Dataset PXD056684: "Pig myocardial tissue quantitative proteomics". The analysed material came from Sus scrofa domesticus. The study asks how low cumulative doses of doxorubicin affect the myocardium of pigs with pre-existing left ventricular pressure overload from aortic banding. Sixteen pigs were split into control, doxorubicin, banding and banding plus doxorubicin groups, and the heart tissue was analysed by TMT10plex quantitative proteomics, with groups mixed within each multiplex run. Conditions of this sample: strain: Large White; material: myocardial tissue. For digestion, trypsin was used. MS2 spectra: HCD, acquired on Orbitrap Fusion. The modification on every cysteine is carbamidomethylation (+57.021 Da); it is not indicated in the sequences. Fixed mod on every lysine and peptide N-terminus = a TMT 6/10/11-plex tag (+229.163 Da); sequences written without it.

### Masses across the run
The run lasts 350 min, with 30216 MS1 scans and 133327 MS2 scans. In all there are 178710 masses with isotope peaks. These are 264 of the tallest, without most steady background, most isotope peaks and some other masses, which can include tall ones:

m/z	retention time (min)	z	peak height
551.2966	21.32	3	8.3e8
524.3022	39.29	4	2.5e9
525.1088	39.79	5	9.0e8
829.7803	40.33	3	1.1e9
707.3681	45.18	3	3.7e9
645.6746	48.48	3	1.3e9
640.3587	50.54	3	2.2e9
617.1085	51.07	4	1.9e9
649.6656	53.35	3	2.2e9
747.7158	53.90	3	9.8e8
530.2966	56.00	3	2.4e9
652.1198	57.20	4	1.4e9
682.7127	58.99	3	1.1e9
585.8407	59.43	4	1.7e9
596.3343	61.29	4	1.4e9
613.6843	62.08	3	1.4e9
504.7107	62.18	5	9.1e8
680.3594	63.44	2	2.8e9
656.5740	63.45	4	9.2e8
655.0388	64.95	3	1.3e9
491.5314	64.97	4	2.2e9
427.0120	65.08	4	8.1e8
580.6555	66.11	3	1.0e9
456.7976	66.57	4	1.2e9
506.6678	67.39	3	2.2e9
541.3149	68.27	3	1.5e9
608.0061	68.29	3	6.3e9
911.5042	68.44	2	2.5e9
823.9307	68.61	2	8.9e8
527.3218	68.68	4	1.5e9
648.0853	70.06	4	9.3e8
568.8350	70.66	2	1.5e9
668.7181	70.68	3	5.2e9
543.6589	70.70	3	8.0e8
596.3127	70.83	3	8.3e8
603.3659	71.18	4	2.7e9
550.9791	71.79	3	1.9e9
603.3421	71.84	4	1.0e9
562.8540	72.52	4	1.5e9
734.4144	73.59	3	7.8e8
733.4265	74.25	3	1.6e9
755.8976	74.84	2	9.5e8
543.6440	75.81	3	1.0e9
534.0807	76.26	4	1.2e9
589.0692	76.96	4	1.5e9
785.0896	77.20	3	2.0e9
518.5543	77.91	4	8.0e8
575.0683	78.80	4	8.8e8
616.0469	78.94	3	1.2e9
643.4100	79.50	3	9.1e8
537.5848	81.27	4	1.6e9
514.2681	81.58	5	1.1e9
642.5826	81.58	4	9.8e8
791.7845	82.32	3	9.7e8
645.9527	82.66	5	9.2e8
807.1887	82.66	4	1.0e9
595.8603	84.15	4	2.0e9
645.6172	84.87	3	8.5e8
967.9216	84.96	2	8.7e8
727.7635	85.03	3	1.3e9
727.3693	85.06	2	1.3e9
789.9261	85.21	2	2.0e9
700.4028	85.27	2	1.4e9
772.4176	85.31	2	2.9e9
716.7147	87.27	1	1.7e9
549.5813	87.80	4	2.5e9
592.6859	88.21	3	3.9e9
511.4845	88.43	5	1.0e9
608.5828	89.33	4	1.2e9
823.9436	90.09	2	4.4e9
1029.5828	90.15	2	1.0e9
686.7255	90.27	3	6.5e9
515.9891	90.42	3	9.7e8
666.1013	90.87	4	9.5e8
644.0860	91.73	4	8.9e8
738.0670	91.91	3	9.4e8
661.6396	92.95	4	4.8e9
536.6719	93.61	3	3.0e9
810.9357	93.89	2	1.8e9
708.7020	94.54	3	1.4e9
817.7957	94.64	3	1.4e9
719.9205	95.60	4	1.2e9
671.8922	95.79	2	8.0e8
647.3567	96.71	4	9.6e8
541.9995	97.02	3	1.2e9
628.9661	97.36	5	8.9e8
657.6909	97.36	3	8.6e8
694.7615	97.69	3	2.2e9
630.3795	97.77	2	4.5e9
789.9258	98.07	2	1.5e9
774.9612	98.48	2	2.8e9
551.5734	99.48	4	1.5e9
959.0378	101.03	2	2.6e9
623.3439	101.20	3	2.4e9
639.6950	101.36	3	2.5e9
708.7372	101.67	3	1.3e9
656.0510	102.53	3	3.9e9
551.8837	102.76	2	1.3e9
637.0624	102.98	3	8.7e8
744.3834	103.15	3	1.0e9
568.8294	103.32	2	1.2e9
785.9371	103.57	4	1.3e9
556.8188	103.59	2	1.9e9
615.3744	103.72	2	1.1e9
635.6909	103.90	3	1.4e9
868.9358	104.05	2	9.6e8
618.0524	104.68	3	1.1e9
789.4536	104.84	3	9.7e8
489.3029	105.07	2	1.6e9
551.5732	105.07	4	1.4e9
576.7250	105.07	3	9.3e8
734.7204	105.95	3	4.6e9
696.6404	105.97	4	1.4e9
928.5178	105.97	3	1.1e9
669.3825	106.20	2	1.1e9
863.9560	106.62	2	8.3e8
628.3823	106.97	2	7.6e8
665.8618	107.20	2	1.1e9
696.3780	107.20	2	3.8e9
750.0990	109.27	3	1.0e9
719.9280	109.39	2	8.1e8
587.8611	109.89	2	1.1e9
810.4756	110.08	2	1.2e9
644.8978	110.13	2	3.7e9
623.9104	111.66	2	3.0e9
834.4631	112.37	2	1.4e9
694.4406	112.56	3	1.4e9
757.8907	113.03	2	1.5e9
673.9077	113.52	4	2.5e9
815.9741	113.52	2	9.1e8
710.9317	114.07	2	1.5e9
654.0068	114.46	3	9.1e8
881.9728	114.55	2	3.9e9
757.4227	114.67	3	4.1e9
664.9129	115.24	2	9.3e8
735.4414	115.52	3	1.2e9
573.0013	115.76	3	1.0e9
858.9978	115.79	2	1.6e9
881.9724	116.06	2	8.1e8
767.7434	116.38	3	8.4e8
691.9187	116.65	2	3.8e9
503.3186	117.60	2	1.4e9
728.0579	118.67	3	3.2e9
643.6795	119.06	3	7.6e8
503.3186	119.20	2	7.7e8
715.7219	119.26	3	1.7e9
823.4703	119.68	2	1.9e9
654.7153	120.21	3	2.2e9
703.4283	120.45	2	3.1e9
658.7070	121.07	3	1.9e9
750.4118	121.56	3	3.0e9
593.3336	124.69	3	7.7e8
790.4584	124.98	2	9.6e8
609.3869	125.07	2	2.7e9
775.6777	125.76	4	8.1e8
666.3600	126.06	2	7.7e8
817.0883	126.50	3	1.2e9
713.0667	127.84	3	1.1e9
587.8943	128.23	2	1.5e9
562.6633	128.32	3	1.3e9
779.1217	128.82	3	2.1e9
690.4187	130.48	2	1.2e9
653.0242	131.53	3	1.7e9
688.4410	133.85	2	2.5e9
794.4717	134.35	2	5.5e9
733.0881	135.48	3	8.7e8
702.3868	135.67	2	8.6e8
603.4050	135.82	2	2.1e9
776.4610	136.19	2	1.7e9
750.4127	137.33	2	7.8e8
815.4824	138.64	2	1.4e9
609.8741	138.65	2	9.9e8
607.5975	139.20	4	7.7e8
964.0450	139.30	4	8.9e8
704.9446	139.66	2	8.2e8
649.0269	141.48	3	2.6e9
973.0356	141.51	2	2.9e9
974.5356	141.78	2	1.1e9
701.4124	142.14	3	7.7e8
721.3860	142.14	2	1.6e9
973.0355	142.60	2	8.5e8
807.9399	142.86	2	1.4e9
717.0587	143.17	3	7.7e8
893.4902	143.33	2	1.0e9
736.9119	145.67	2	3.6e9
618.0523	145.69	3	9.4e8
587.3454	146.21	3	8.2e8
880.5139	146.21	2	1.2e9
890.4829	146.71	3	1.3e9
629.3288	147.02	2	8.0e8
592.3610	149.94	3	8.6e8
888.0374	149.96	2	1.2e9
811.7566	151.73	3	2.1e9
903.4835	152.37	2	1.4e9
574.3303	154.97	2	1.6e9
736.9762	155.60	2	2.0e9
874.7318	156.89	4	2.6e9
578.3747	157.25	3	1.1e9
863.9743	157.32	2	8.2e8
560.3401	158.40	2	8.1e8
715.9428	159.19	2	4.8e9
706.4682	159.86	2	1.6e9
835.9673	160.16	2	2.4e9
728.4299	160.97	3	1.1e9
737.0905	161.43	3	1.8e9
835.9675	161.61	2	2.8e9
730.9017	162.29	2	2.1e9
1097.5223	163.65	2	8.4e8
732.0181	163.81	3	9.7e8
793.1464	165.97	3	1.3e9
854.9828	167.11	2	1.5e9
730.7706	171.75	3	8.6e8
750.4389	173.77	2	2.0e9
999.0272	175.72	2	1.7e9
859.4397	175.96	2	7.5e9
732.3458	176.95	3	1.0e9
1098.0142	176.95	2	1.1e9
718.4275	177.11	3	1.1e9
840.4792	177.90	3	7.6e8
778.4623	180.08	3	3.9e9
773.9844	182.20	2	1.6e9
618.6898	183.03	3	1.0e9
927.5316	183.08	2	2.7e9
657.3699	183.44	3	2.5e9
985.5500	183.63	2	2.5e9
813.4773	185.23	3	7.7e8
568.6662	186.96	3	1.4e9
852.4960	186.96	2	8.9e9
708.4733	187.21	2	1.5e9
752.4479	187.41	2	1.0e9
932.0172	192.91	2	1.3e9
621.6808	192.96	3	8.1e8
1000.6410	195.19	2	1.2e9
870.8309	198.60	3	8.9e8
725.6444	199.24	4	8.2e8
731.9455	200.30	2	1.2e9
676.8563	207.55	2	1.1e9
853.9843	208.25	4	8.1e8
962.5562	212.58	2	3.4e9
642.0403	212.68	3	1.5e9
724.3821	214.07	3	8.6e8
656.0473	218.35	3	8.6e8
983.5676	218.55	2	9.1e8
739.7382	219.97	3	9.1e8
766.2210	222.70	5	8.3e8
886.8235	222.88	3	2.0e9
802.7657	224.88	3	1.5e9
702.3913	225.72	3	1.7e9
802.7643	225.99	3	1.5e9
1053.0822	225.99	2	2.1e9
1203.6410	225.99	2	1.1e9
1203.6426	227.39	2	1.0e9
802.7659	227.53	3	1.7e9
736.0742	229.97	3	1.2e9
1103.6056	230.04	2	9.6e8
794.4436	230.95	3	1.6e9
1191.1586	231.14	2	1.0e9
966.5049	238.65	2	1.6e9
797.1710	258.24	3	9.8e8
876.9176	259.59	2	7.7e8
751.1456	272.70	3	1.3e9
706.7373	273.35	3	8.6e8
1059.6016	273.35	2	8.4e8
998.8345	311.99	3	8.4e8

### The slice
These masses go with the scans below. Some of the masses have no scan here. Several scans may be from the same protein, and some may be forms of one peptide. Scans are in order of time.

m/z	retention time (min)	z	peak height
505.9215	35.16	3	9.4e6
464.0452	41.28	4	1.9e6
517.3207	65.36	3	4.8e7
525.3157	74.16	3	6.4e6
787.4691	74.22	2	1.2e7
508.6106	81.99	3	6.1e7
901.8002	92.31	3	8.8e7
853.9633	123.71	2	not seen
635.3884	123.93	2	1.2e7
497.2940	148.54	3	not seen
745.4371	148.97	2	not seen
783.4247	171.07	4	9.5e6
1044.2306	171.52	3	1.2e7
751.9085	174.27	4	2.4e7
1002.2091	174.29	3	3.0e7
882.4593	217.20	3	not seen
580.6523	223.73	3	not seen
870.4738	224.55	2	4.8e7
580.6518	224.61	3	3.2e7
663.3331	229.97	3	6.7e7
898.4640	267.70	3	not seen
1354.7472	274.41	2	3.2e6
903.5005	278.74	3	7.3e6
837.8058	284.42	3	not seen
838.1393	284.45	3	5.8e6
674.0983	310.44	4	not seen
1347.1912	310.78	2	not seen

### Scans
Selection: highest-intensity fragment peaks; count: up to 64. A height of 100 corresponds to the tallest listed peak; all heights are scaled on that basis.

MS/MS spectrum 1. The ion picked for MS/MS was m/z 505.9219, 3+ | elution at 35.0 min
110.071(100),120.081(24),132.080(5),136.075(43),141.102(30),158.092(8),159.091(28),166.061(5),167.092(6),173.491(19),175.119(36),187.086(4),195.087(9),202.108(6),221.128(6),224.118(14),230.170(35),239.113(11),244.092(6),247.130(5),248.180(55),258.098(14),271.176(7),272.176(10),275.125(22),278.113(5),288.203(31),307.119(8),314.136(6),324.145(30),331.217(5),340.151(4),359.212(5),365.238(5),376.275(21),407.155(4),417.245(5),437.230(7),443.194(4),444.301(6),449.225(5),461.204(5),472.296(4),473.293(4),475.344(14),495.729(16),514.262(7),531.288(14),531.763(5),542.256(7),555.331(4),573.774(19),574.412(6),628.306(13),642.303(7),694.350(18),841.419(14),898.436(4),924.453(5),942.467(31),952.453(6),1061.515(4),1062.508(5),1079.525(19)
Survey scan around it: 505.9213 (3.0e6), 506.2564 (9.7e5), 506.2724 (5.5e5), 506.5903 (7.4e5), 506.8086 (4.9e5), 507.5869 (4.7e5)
Fragment annotation: no assignments
What it could be: no peptide assigned

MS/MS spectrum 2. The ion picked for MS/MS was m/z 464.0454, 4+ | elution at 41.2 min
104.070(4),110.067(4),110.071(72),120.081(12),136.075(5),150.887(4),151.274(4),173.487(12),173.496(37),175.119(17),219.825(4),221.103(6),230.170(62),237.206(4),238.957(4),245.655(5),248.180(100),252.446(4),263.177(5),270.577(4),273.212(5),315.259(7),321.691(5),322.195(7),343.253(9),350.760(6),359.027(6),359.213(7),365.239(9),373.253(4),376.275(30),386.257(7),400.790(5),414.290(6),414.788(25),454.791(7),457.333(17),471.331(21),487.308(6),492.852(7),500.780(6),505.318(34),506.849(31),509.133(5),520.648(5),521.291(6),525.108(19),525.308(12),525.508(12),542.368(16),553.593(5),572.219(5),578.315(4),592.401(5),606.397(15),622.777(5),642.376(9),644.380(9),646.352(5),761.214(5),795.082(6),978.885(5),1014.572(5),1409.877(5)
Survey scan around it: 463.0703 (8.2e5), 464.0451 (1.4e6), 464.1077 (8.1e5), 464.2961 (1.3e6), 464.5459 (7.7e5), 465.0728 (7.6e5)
Fragment annotation:
110.071 → immonium H
230.170 → whole tag
315.259 → a1+
321.691 → y3++
343.253 → b1+
350.760 → b2++
376.275 → y1+
414.788 → b3++
471.331 → b4++
487.308 → y2-H2O+
505.318 → y2+
506.849 → b5++
542.368 → b6++
606.397 → b7++
642.376 → y3+
What it could be:
1. LKQLAAQHEK (0.99)

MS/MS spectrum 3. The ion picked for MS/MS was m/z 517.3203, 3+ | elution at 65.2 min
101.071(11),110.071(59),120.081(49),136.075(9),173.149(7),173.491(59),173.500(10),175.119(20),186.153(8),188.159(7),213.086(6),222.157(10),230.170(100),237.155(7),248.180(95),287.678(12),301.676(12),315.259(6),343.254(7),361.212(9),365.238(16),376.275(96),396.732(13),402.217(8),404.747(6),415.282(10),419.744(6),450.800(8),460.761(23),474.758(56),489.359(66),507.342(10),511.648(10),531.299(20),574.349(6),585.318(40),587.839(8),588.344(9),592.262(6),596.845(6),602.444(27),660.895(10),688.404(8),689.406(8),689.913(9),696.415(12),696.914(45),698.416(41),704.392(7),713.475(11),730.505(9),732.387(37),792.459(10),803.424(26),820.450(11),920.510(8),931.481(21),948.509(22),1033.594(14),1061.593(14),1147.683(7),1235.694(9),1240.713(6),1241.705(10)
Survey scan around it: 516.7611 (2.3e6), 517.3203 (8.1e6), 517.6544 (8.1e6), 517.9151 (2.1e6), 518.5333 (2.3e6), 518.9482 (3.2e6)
Fragment annotation:
101.071 → immonium Q
120.081 → immonium F
230.170 → whole tag
237.155 → b2++
301.676 → b3++
376.275 → y1+
402.217 → b5-NH3++
474.758 → b6++
489.359 → y2+
511.648 → precursor-NH3+++
531.299 → b7++
574.349 → a3+
585.318 → b3-NH3+
587.839 → b8++
588.344 → b8++ iso1
602.444 → y3+
713.475 → y4-NH3+
730.505 → y4+
732.387 → b4-NH3+
792.459 → a5+
803.424 → b5-NH3+
820.450 → b5+
920.510 → a6+
931.481 → b6-NH3+
948.509 → b6+
1033.594 → a7+
1061.593 → b7+
What it could be:
1. SREFAQIIK (0.99)

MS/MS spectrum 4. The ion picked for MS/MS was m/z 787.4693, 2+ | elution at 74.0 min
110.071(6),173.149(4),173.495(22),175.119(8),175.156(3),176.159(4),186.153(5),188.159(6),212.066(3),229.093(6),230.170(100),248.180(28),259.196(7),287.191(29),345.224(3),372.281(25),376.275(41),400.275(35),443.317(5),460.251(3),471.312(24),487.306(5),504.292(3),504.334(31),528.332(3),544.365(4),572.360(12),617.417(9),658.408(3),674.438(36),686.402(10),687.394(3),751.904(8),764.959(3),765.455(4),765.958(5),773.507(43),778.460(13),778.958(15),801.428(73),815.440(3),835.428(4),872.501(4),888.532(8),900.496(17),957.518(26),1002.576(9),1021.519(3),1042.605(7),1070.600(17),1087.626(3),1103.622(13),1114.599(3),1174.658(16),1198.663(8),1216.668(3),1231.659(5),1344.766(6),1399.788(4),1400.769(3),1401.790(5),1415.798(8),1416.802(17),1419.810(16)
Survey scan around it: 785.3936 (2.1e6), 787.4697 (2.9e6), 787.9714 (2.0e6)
Fragment annotation:
230.170 → whole tag
259.196 → a1+
287.191 → b1+
372.281 → a2+
376.275 → y1+
400.275 → b2+
443.317 → a3+
471.312 → b3+
487.306 → y2-NH3+
504.334 → y2+
544.365 → a4+
572.360 → b4+
617.417 → y3+
658.408 → a5+
674.438 → y4+
686.402 → b5+
773.507 → y5+
778.460 → precursor-H2O++
778.958 → precursor-NH3++
801.428 → b6+
872.501 → a7+
888.532 → y6+
900.496 → b7+
957.518 → b8+
1002.576 → y7+
1042.605 → a9+
1070.600 → b9+
1103.622 → y8+
1174.658 → y9+
1198.663 → b10+
What it could be:
1. GIATNDVGIQK (0.99)

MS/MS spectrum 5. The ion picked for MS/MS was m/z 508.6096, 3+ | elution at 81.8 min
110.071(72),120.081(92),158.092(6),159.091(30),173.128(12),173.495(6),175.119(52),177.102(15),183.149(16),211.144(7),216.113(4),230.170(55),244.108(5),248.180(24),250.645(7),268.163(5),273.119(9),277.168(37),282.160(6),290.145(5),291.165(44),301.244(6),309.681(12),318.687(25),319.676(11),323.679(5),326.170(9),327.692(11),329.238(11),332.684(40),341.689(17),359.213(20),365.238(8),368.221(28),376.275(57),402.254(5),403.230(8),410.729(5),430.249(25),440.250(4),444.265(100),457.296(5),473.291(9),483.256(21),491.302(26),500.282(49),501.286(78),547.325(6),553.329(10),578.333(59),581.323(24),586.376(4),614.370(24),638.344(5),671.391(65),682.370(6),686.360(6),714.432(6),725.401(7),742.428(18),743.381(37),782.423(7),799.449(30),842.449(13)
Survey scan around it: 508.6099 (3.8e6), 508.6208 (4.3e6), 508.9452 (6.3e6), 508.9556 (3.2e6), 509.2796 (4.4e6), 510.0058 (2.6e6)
Fragment annotation:
110.071 → immonium H
158.092 → y1-NH3+
159.091 → immonium W
175.119 → y1+
183.149 → int PL-CO
211.144 → int PL
216.113 → int GW-CO
230.170 → whole tag
244.108 → int GW
250.645 → y4++
273.119 → y2-NH3+
282.160 → b3-H2O++
290.145 → y2+
291.165 → b3++
301.244 → a1+
326.170 → int PLD
329.238 → b1+
332.684 → b4-H2O++
341.689 → b4++
403.230 → y3+
410.729 → b6-H2O++
444.265 → b2+
483.256 → y4-NH3+
500.282 → y4+
553.329 → a3+
581.323 → b3+
682.370 → b4+
686.360 → y5+
743.381 → y6+
842.449 → y7+
What it could be:
1. VDHTVGWPLDR (0.99)
Looks chimeric with: EAALGAGFSDK, 3+, precursor 508.62. Ions: y1+ 376.275, b2+ 430.249, y2+ 491.302, b3+ 501.286, y3+ 578.333, b4+ 614.370, b5+ 671.391, y4+ 725.401, b6+ 742.428, y5+ 782.423, b7+ 799.449

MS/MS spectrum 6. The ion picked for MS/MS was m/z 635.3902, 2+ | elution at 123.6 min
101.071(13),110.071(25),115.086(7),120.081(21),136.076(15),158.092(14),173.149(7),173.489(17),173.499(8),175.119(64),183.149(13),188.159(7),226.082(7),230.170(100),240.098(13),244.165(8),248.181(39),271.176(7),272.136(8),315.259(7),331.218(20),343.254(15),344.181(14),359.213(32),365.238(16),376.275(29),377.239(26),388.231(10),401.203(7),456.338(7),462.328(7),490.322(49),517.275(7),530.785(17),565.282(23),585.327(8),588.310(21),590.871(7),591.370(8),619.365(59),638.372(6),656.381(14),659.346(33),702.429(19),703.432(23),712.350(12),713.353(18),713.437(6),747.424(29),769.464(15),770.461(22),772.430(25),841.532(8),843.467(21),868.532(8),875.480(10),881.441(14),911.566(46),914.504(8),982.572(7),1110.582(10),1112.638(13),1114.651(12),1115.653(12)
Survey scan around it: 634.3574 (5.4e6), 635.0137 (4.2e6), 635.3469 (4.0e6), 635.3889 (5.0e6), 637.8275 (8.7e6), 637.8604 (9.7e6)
Fragment annotation:
158.092 → y1-NH3+
175.119 → y1+
230.170 → whole tag
271.176 → y2-NH3+
331.218 → a1+
359.213 → b1+
638.372 → b4-H2O+
656.381 → b4+
769.464 → b5+
868.532 → b6+
911.566 → y8+
982.572 → b7+
What it could be:
1. EPLSLVNLR (0.85)
Looks chimeric with: FLEQQNAALAAEVNR, 3+, precursor 635.01. Ions: y3+ 388.231, b2+ 490.322, y4+ 517.275, y5+ 588.310, b3+ 619.365, y6+ 659.346, b4+ 747.424, y7+ 772.430, y8+ 843.467, b5+ 875.480, y9+ 914.504

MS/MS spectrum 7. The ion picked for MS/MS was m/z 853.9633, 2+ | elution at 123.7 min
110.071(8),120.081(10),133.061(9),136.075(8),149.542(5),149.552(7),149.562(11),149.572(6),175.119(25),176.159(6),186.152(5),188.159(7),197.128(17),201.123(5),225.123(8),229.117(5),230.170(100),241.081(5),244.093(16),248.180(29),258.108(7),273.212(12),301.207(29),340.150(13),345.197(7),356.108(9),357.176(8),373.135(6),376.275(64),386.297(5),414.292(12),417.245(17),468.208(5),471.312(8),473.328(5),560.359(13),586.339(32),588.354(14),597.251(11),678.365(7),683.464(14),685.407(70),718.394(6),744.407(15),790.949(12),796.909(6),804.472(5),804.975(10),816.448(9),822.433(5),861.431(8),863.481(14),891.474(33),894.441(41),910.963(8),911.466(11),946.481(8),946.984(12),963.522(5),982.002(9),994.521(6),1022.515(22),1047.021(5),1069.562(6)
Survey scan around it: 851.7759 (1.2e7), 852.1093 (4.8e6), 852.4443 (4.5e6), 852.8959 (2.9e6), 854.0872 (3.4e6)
Fragment annotation:
120.081 → immonium F
230.170 → whole tag
273.212 → a1+
301.207 → b1+
376.275 → y1+
386.297 → a2+
414.292 → b2+
471.312 → b3+
586.339 → b4+
588.354 → y3+
685.407 → y4+
744.407 → b6+
816.448 → y5+
863.481 → a7+
891.474 → b7+
946.481 → y6-NH3+
963.522 → y6+
994.521 → a8+
1022.515 → b8+
What it could be:
1. ALGDTGFMPPDK (0.99)

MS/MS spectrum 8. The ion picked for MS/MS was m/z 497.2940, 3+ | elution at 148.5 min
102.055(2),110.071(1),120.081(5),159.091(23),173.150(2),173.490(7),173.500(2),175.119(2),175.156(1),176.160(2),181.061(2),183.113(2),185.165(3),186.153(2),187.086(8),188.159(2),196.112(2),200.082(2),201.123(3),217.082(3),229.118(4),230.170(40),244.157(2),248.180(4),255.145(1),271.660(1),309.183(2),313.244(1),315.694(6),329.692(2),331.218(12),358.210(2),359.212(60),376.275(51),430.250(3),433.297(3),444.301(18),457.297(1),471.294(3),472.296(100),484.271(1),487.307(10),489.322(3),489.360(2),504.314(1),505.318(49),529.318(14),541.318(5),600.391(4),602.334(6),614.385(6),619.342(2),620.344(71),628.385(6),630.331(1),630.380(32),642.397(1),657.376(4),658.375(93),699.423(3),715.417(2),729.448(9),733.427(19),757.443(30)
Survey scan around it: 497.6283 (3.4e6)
Fragment annotation:
102.055 → immonium E
159.091 → immonium W
201.123 → int ID-CO
229.118 → int ID
230.170 → whole tag
244.157 → y2-H2O++
331.218 → a1+
358.210 → y4-H2O++
359.212 → b1+
376.275 → y1+
444.301 → a2+
472.296 → b2+
487.307 → y2-H2O+
505.318 → y2+
602.334 → y3-H2O+
620.344 → y3+
630.380 → a3+
658.375 → b3+
715.417 → y4-H2O+
729.448 → a4+
733.427 → y4+
757.443 → b4+
What it could be:
1. ELWVIDEK (0.99)

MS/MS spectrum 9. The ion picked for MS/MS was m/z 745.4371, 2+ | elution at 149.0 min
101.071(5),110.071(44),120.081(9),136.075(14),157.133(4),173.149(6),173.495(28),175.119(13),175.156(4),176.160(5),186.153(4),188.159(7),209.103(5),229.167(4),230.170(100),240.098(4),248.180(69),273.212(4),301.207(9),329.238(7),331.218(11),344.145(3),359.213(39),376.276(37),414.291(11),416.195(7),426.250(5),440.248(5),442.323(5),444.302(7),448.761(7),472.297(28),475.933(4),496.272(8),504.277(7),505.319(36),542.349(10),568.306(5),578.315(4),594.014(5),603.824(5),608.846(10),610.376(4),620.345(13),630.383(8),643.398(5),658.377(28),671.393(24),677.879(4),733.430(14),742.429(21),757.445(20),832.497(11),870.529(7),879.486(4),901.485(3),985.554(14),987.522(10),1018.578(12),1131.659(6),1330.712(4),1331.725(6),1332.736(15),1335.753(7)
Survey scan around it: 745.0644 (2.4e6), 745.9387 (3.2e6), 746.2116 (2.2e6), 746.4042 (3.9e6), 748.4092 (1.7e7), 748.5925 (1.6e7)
The same neutral mass as scan 8, in a different charge state and at about the same time. Shared peaks include that scan's b1+, b2+, b3+, b4+, y1+, y2+, y3+ and y4+.
Fragment annotation:
230.170 → whole tag
331.218 → a1+
359.213 → b1+
376.276 → y1+
444.302 → a2+
472.297 → b2+
505.319 → y2+
620.345 → y3+
630.383 → a3+
658.377 → b3+
733.430 → y4+
757.445 → b4+
832.497 → y5+
870.529 → b5+
985.554 → b6+
1018.578 → y6+
1131.659 → y7+
What it could be:
1. ELWVIDEK (0.99)

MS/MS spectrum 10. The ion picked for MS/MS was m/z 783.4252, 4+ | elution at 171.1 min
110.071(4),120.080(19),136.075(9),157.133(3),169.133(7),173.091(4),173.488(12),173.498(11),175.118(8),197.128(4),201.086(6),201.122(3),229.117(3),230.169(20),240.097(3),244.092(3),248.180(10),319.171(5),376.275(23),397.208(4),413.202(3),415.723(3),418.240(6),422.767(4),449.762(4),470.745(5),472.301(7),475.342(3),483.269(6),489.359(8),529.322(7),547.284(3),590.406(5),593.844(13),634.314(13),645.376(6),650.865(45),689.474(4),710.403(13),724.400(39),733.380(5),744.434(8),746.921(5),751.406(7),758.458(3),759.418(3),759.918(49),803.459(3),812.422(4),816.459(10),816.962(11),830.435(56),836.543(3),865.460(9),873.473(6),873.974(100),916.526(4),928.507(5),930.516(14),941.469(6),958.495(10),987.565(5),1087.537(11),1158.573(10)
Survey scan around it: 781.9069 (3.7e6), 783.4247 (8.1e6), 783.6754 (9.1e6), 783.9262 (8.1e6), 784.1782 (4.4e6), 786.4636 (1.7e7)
Fragment annotation:
120.080 → immonium F
169.133 → int PV-CO
173.091 → int AE-CO
175.118 → y1+
197.128 → int PV
201.086 → int AE
201.122 → int EV-CO
229.117 → int EV
230.169 → whole tag
244.092 → int NE
319.171 → y3+
413.202 → int PVSE
415.723 → y8++
418.240 → y4+
422.767 → b3++
470.745 → y9-H2O++
472.301 → b4++
529.322 → b5++
547.284 → y5+
593.844 → b6++
634.314 → y6+
650.865 → b7++
724.400 → b8++
733.380 → y7+
751.406 → b9-NH3++
759.918 → b9++
812.422 → y8-H2O+
816.459 → b10++
816.962 → b10++ iso1
830.435 → y8+
865.460 → b11-NH3++
873.974 → b11++
930.516 → b12++
941.469 → y9-NH3+
958.495 → y9+
1087.537 → y10+
1158.573 → y11+
What it could be:
1. QKEVNENFAIDLIAEQPVSEVGSR (0.99)

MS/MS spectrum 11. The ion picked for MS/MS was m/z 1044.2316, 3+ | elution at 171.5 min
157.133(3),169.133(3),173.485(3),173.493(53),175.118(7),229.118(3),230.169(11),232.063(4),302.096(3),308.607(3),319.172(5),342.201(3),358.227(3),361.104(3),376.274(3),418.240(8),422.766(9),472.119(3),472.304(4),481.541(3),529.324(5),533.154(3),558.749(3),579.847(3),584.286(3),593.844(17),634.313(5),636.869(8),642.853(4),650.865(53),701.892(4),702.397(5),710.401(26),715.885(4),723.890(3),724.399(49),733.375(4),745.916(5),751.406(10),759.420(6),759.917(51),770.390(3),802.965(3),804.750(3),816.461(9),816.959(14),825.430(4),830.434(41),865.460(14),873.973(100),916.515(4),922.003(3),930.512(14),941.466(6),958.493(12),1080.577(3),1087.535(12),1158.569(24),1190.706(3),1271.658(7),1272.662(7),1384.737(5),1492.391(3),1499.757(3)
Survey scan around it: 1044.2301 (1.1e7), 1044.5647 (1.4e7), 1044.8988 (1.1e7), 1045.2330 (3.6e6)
Same neutral mass as scan 10, at another charge and at about the same time. The peaks in common include scan 10's y3+, y4+, y6+, y7+, y8+, y9+, y10+ and y11+.
Fragment annotation:
175.118 → y1+
229.118 → int EV
230.169 → whole tag
319.172 → y3+
342.201 → int IDL
358.227 → b1+
418.240 → y4+
422.766 → b3++
472.304 → b4++
529.324 → b5++
593.844 → b6++
634.313 → y6+
650.865 → b7++
715.885 → b8-NH3++
724.399 → b8++
733.375 → y7+
751.406 → b9-NH3++
759.917 → b9++
816.461 → b10++
816.959 → b10++ iso1
830.434 → y8+
865.460 → b11-NH3++
873.973 → b11++
922.003 → b12-NH3++
930.512 → b12++
941.466 → y9-NH3+
958.493 → y9+
1087.535 → y10+
1158.569 → y11+
1271.658 → y12+
1272.662 → y12+ iso1
1384.737 → y13+
1499.757 → y14+
What it could be:
1. QKEVNENFAIDLIAEQPVSEVGSR (0.99)

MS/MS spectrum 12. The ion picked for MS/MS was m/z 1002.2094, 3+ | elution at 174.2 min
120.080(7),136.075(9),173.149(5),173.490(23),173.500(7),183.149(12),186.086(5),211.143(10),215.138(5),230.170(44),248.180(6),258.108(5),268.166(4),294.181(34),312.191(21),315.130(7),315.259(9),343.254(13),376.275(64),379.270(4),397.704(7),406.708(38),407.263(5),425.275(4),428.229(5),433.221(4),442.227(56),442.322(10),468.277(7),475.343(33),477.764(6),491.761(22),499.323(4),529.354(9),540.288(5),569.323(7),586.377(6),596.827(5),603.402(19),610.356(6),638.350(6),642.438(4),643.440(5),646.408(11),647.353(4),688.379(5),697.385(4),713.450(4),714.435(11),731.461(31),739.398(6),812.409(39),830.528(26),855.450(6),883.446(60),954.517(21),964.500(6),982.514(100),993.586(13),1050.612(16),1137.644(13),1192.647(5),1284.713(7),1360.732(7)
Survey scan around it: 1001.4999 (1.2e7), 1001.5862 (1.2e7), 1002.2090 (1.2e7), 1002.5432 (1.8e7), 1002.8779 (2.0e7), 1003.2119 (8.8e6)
Fragment annotation:
120.080 → immonium F
136.075 → immonium Y
183.149 → int PL-CO
186.086 → int GQ
211.143 → int PL
215.138 → int LT
230.170 → whole tag
258.108 → int QE
268.166 → int AVP
294.181 → int PLT-H2O
312.191 → int PLT
315.130 → int QDA
376.275 → y1+
397.704 → b5-H2O++
406.708 → b5++
425.275 → int PLTL
433.221 → b6-H2O++
442.227 → b6++
468.277 → b2+
475.343 → y2+
491.761 → b7++
540.288 → b8++
569.323 → b3+
586.377 → y3-NH3+
596.827 → b9++
603.402 → y3+
610.356 → int PLTLGQ
638.350 → b10-H2O++
647.353 → b10++
697.385 → b4+
713.450 → y4-H2O+
714.435 → y4-NH3+
731.461 → y4+
812.409 → b5+
830.528 → y5+
855.450 → a6+
883.446 → b6+
954.517 → y15-H2O++
964.500 → b7-H2O+
982.514 → b7+
993.586 → y6+
1050.612 → y7+
1137.644 → y8+
1192.647 → b9+
1284.713 → y9+
What it could be:
1. THTQDAVPLTLGQEFSGYVQQVK (0.99)

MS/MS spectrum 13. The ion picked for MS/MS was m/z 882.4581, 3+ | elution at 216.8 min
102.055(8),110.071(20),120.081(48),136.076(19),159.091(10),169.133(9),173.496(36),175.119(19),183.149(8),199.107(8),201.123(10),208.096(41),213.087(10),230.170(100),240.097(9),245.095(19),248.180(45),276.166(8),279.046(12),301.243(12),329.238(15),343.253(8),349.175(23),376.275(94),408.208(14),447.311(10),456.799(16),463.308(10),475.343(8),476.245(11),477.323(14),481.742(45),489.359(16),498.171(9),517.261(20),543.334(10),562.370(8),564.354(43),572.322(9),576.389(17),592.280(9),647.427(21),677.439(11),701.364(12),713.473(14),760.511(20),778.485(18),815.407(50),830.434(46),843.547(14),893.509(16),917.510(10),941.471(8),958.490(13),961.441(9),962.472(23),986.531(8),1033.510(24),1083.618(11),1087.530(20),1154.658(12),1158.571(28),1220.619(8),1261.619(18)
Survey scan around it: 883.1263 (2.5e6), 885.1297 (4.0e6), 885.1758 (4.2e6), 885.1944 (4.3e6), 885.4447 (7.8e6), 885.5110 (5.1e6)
Against scan 10, this peptide measures about 485.32 Da lighter. Recurring here: scan 10's y1+, y8+, y9+, y10+ and y11+.
Fragment annotation:
102.055 → immonium E
120.081 → immonium F
175.119 → y1+
230.170 → whole tag
572.322 → b3+
701.364 → b4+
815.407 → b5+
830.434 → y8+
941.471 → y9-NH3+
958.490 → y9+
962.472 → b6+
1033.510 → b7+
1087.530 → y10+
1158.571 → y11+
1261.619 → b9+
What it could be:
1. EVNENFAIDLIAEQPVSEVGSR (0.98)

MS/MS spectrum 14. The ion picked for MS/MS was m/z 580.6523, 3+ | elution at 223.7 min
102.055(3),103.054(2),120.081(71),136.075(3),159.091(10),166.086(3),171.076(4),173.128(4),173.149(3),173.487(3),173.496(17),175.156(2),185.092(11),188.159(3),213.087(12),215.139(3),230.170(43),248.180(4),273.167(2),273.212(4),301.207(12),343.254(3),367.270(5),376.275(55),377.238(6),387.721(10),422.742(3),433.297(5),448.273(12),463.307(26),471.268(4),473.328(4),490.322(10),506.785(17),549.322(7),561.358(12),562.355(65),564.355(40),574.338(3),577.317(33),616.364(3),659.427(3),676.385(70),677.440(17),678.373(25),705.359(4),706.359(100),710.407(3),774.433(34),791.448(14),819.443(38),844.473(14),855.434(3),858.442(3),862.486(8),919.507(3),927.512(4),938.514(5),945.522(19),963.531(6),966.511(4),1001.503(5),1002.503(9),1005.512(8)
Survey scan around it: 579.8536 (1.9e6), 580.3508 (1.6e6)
Fragment annotation:
102.055 → immonium E
120.081 → immonium F
159.091 → immonium W
185.092 → int PD-CO
213.087 → int PD
230.170 → whole tag
273.167 → y2-NH3++
273.212 → a1+
301.207 → b1+
376.275 → y1+
387.721 → y4++
448.273 → b2+
549.322 → a3+
562.355 → y2+
577.317 → b3+
706.359 → b4+
774.433 → y4+
791.448 → a5+
819.443 → b5+
938.514 → a6+
966.511 → b6+
What it could be:
1. AFEELFPDWK (0.99)

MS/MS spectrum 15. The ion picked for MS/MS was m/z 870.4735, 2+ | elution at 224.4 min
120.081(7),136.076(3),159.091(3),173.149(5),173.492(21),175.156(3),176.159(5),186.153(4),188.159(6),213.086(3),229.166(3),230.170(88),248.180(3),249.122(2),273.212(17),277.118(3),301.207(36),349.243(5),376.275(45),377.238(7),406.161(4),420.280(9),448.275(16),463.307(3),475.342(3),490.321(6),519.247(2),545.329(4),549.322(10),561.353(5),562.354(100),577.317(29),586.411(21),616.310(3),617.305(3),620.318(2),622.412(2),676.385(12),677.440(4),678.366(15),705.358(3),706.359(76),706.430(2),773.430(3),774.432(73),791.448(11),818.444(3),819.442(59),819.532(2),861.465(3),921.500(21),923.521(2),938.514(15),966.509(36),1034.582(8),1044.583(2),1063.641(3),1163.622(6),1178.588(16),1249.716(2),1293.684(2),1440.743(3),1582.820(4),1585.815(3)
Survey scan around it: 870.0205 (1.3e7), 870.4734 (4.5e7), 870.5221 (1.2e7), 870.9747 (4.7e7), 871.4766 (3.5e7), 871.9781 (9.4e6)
The same neutral mass as scan 14, in a different charge state. Shared peaks include scan 14's b2+, b3+, b4+, b5+, b6+, y1+, y2+ and y4+.
Fragment annotation:
120.081 → immonium F
159.091 → immonium W
213.086 → int PD
230.170 → whole tag
249.122 → int FE-CO
273.212 → a1+
277.118 → int FE
301.207 → b1+
376.275 → y1+
406.161 → int FEE
420.280 → a2+
448.275 → b2+
519.247 → int FEEL
545.329 → y2-NH3+
549.322 → a3+
562.354 → y2+
577.317 → b3+
678.366 → a4+
706.359 → b4+
774.432 → y4+
791.448 → a5+
819.442 → b5+
861.465 → precursor-H2O++
921.500 → y5+
938.514 → a6+
966.509 → b6+
1034.582 → y6+
1163.622 → y7+
1178.588 → b8+
What it could be:
1. AFEELFPDWK (0.99)

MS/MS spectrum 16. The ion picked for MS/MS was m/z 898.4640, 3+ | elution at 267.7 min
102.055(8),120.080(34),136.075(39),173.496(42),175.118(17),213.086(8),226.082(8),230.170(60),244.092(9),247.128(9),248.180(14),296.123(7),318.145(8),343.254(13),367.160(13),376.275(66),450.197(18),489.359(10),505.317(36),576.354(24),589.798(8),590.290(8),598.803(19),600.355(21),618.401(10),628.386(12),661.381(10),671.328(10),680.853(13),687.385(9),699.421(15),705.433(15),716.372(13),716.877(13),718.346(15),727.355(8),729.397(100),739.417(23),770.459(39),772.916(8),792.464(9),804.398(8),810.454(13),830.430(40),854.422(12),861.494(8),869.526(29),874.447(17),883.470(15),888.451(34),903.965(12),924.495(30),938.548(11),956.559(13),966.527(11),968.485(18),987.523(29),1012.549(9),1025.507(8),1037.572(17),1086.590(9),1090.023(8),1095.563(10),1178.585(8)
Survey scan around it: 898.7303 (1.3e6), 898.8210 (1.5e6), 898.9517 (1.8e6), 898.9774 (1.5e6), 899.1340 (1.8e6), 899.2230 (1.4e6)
Fragment annotation:
102.055 → immonium E
120.080 → immonium F
175.118 → y1+
230.170 → whole tag
244.092 → int GDA
343.254 → b1+
590.290 → y5+
628.386 → b4+
699.421 → b5+
718.346 → y6+
770.459 → b6+
869.526 → b7+
888.451 → y8+
938.548 → b8-H2O+
956.559 → b8+
987.523 → y9+
1086.590 → y10+
What it could be:
1. LLGDAAVSFTENCVVGIQANTER (0.99)
Looks chimeric with: EAGIEPGPDTYLALLNAYAEK, 3+, precursor 898.48. Ions: y1+ 376.275, y2+ 505.317, y3+ 576.354, b4+ 600.355, b5+ 729.397, y4+ 739.417, y5+ 810.454, b7+ 883.470, y6+ 924.495

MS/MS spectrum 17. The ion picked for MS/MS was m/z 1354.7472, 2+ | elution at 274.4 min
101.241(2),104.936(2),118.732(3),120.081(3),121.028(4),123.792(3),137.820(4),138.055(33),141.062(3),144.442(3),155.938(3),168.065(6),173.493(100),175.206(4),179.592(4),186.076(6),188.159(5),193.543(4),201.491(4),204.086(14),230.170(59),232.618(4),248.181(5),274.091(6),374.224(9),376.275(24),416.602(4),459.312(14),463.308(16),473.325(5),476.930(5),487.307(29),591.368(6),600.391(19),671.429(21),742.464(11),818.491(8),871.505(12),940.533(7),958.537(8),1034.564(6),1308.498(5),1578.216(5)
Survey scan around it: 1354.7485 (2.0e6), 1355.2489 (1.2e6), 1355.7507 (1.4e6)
Fragment annotation:
120.081 → immonium F
230.170 → whole tag
374.224 → b2+
376.275 → y1+
459.312 → a3+
463.308 → y2+
487.307 → b3+
591.368 → y3+
600.391 → b4+
671.429 → b5+
742.464 → b6+
818.491 → y5+
871.505 → b7+
940.533 → b8-H2O+
958.537 → b8+
1034.564 → y7+
What it could be:
1. SGILAAESIFNQLTSENLQSK (0.99)

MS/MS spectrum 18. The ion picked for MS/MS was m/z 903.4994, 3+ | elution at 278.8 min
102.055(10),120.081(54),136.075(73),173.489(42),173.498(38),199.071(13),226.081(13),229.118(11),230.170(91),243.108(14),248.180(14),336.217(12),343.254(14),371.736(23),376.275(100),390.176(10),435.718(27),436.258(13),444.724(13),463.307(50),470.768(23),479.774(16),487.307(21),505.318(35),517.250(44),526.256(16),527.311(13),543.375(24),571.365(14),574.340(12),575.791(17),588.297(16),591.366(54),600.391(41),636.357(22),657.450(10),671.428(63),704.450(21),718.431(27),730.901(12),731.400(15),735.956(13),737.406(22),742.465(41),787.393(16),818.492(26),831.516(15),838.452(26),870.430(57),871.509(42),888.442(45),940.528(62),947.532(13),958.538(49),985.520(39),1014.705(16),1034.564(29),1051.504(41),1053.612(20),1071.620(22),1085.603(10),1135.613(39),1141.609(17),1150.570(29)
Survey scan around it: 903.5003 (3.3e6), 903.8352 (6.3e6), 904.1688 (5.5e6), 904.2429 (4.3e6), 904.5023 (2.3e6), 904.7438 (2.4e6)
The same neutral mass as scan 17, in a different charge state, but 4 min later. Shared peaks include that scan's b6+, b7+, b8+, y1+, y2+, y3+, y5+ and y7+.
Fragment annotation:
102.055 → immonium E
120.081 → immonium F
230.170 → whole tag
243.108 → int NQ
376.275 → y1+
390.176 → int FNQ
463.307 → y2+
487.307 → b3+
574.340 → y3-NH3+
591.366 → y3+
600.391 → b4+
671.428 → b5+
704.450 → y4+
742.465 → b6+
818.492 → y5+
871.509 → b7+
940.528 → b8-H2O+
947.532 → y6+
958.538 → b8+
1034.564 → y7+
1053.612 → b9-H2O+
1071.620 → b9+
1135.613 → y8+
What it could be:
1. SGILAAESIFNQLTSENLQSK (0.99)
Looks chimeric with: WGDAGATYVVESTGVFTTMEK, 3+, precursor 903.13. Ions: y2+ 505.318, b3+ 588.297, y3+ 636.357, y4+ 737.406, b6+ 787.393, y5+ 838.452, b7+ 888.442, y6+ 985.520, b8+ 1051.504, y8+ 1141.609, b9+ 1150.570

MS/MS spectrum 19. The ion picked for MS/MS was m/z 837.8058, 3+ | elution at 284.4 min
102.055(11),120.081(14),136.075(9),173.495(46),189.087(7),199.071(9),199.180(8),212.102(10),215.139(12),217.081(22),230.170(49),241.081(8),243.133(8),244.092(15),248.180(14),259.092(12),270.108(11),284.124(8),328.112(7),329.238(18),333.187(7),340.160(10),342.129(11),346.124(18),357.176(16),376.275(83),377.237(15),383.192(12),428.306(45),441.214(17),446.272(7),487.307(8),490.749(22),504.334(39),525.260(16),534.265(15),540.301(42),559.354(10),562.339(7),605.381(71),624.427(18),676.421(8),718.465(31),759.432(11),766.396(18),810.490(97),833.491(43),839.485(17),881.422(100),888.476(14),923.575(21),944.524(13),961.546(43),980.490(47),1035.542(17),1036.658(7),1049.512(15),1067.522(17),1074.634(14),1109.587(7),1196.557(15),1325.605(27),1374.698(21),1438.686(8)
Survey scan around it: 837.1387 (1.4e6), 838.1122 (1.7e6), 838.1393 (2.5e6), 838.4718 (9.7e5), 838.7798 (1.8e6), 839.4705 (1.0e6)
Fragment annotation:
102.055 → immonium E
120.081 → immonium F
230.170 → whole tag
329.238 → b1+
333.187 → y3+
340.160 → int PNQ
383.192 → int PVAD
428.306 → b2+
446.272 → y4+
559.354 → y5+
624.427 → b4+
759.432 → y7+
810.490 → b6+
888.476 → y8+
923.575 → b7+
1035.542 → y9+
1036.658 → b8+
1374.698 → y12+
What it could be:
1. VVPVADIITPNQFEAELLTGR (0.99)
Looks chimeric with: FYPEDVSEELIQDITQK, 3+, precursor 838.11. Ions: y1+ 376.275, y2+ 504.334, b2+ 540.301, y3+ 605.381, y4+ 718.465, b4+ 766.396, y5+ 833.491, b5+ 881.422, y6+ 961.546, b6+ 980.490, b7+ 1067.522, y7+ 1074.634, b8+ 1196.557, b9+ 1325.605, b10+ 1438.686

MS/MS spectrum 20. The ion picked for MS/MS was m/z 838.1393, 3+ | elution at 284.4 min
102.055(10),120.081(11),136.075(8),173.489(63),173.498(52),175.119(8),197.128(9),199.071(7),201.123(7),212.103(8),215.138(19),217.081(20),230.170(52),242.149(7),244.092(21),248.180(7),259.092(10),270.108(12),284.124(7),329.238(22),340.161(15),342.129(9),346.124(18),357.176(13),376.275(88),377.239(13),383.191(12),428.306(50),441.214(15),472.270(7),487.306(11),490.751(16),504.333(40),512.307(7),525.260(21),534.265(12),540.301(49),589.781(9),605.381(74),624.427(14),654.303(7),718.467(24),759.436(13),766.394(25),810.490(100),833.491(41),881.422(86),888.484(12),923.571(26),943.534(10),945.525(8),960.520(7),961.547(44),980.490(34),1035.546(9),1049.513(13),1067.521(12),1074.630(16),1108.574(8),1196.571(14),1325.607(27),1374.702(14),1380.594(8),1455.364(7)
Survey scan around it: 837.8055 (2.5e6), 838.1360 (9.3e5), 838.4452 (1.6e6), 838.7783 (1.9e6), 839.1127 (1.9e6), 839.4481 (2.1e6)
Fragment annotation:
102.055 → immonium E
120.081 → immonium F
175.119 → y1+
230.170 → whole tag
329.238 → b1+
428.306 → b2+
624.427 → b4+
759.436 → y7+
810.490 → b6+
888.484 → y8+
923.571 → b7+
1035.546 → y9+
1374.702 → y12+
What it could be:
1. VVPVADIITPNQFEAELLTGR picked at isotope +1 (0.99)

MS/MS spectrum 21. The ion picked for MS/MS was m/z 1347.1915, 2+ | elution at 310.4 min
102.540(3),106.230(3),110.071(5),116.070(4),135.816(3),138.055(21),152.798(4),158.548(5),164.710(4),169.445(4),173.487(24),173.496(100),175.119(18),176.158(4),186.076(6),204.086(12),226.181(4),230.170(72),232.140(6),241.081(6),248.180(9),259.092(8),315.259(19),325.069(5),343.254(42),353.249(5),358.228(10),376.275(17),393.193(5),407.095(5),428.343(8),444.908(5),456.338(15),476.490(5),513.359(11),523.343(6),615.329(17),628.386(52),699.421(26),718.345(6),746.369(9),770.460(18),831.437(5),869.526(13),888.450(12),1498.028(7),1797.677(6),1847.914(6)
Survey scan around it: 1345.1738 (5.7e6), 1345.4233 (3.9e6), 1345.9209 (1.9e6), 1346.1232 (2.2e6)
The same neutral mass as scan 16, in a different charge state, but 43 min later. The peaks in common include scan 16's b1+, b4+, b5+, b6+, b7+, y1+, y6+ and y8+.
Fragment annotation:
175.119 → y1+
230.170 → whole tag
315.259 → a1+
343.254 → b1+
428.343 → a2+
456.338 → b2+
513.359 → b3+
628.386 → b4+
699.421 → b5+
718.345 → y6+
770.460 → b6+
831.437 → y7+
869.526 → b7+
888.450 → y8+
What it could be:
1. LLGDAAVSFTENCVVGIQANTER (0.99)

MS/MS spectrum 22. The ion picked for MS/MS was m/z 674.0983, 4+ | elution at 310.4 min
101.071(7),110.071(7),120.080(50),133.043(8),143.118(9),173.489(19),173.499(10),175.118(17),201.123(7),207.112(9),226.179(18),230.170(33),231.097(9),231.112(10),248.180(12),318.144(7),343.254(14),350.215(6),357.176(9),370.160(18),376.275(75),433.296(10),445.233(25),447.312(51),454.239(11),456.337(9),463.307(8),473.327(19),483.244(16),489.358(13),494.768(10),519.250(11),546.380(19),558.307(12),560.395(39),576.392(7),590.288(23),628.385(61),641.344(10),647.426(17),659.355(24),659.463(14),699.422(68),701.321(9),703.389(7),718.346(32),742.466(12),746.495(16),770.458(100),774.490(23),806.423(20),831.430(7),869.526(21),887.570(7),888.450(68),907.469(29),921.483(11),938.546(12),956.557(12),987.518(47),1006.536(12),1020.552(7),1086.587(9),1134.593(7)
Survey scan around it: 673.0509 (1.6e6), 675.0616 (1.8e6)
Same neutral mass as scan 21, at another charge and at about the same time. Recurring here: scan 21's b4+, b5+, b6+, b7+, y1+, y6+, y7+ and y8+.
Fragment annotation:
101.071 → immonium Q
120.080 → immonium F
133.043 → immonium C(cam)
175.118 → y1+
230.170 → whole tag
231.097 → int TE
343.254 → b1+
357.176 → int LGDA
456.337 → b2+
519.250 → y4+
590.288 → y5+
628.385 → b4+
699.422 → b5+
701.321 → y6-NH3+
718.346 → y6+
742.466 → a6+
770.458 → b6+
831.430 → y7+
869.526 → b7+
888.450 → y8+
938.546 → b8-H2O+
956.557 → b8+
987.518 → y9+
1086.587 → y10+
What it could be:
1. LLGDAAVSFTENCVVGIQANTER (0.99)

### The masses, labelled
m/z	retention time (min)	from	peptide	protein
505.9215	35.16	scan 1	unassigned	-
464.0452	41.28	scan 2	LKQLAAQHEK	ETFDH
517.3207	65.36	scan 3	SREFAQIIK	FH
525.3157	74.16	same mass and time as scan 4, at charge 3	GIATNDVGIQK	ETFDH
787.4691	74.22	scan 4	GIATNDVGIQK	ETFDH
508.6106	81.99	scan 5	VDHTVGWPLDR	ETFDH
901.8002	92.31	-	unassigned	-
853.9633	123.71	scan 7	ALGDTGFMPPDK	PGAM5
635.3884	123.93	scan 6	EPLSLVNLR	PGAM5
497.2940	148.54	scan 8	ELWVIDEK	ETFDH
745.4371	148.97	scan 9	ELWVIDEK	ETFDH
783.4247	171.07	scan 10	QKEVNENFAIDLIAEQPVSEVGSR	NDUFS6
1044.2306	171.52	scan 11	QKEVNENFAIDLIAEQPVSEVGSR	NDUFS6
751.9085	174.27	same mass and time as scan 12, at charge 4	THTQDAVPLTLGQEFSGYVQQVK	FH
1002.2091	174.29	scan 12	THTQDAVPLTLGQEFSGYVQQVK	FH
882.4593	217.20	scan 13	EVNENFAIDLIAEQPVSEVGSR	NDUFS6
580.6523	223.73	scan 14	AFEELFPDWK	ETFDH
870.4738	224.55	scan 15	AFEELFPDWK	ETFDH
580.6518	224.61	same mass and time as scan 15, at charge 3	AFEELFPDWK	ETFDH
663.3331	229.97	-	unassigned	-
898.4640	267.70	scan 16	LLGDAAVSFTENCVVGIQANTER	FH
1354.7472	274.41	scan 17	SGILAAESIFNQLTSENLQSK	a variant or close relative of ETFDH
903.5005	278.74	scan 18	SGILAAESIFNQLTSENLQSK	a variant or close relative of ETFDH
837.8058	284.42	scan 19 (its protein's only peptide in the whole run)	VVPVADIITPNQFEAELLTGR	PDXK (rests on one peptide)
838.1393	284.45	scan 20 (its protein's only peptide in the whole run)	VVPVADIITPNQFEAELLTGR picked at isotope +1	PDXK (rests on one peptide)
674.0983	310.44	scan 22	LLGDAAVSFTENCVVGIQANTER	FH
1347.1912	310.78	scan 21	LLGDAAVSFTENCVVGIQANTER	FH

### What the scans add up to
- Scans 2, 4, 5, 8, 9, 14, 15, 17 and 18: 6 peptides of Electron transfer flavoprotein-ubiquinone oxidoreductase, mitochondrial (ETFDH, P55931) or of its close relatives.
- Scans 3, 12, 16, 21 and 22: 3 peptides of Fumarate hydratase, mitochondrial (FH, P10173). These scans cover residues 224-232, 236-258 and 424-446 of its 512 residues.
- Scans 6 and 7: 2 peptides of Serine/threonine-protein phosphatase PGAM5, mitochondrial (PGAM5, A0A286ZVG1). These scans cover residues 66-74 and 273-284 of its 288 residues.
- Scans 10, 11 and 13: 2 peptides of NADH dehydrogenase [ubiquinone] iron-sulfur protein 6, mitochondrial (NDUFS6, A0A4X1THU2). These scans cover residues 59-82 of its 123 residues.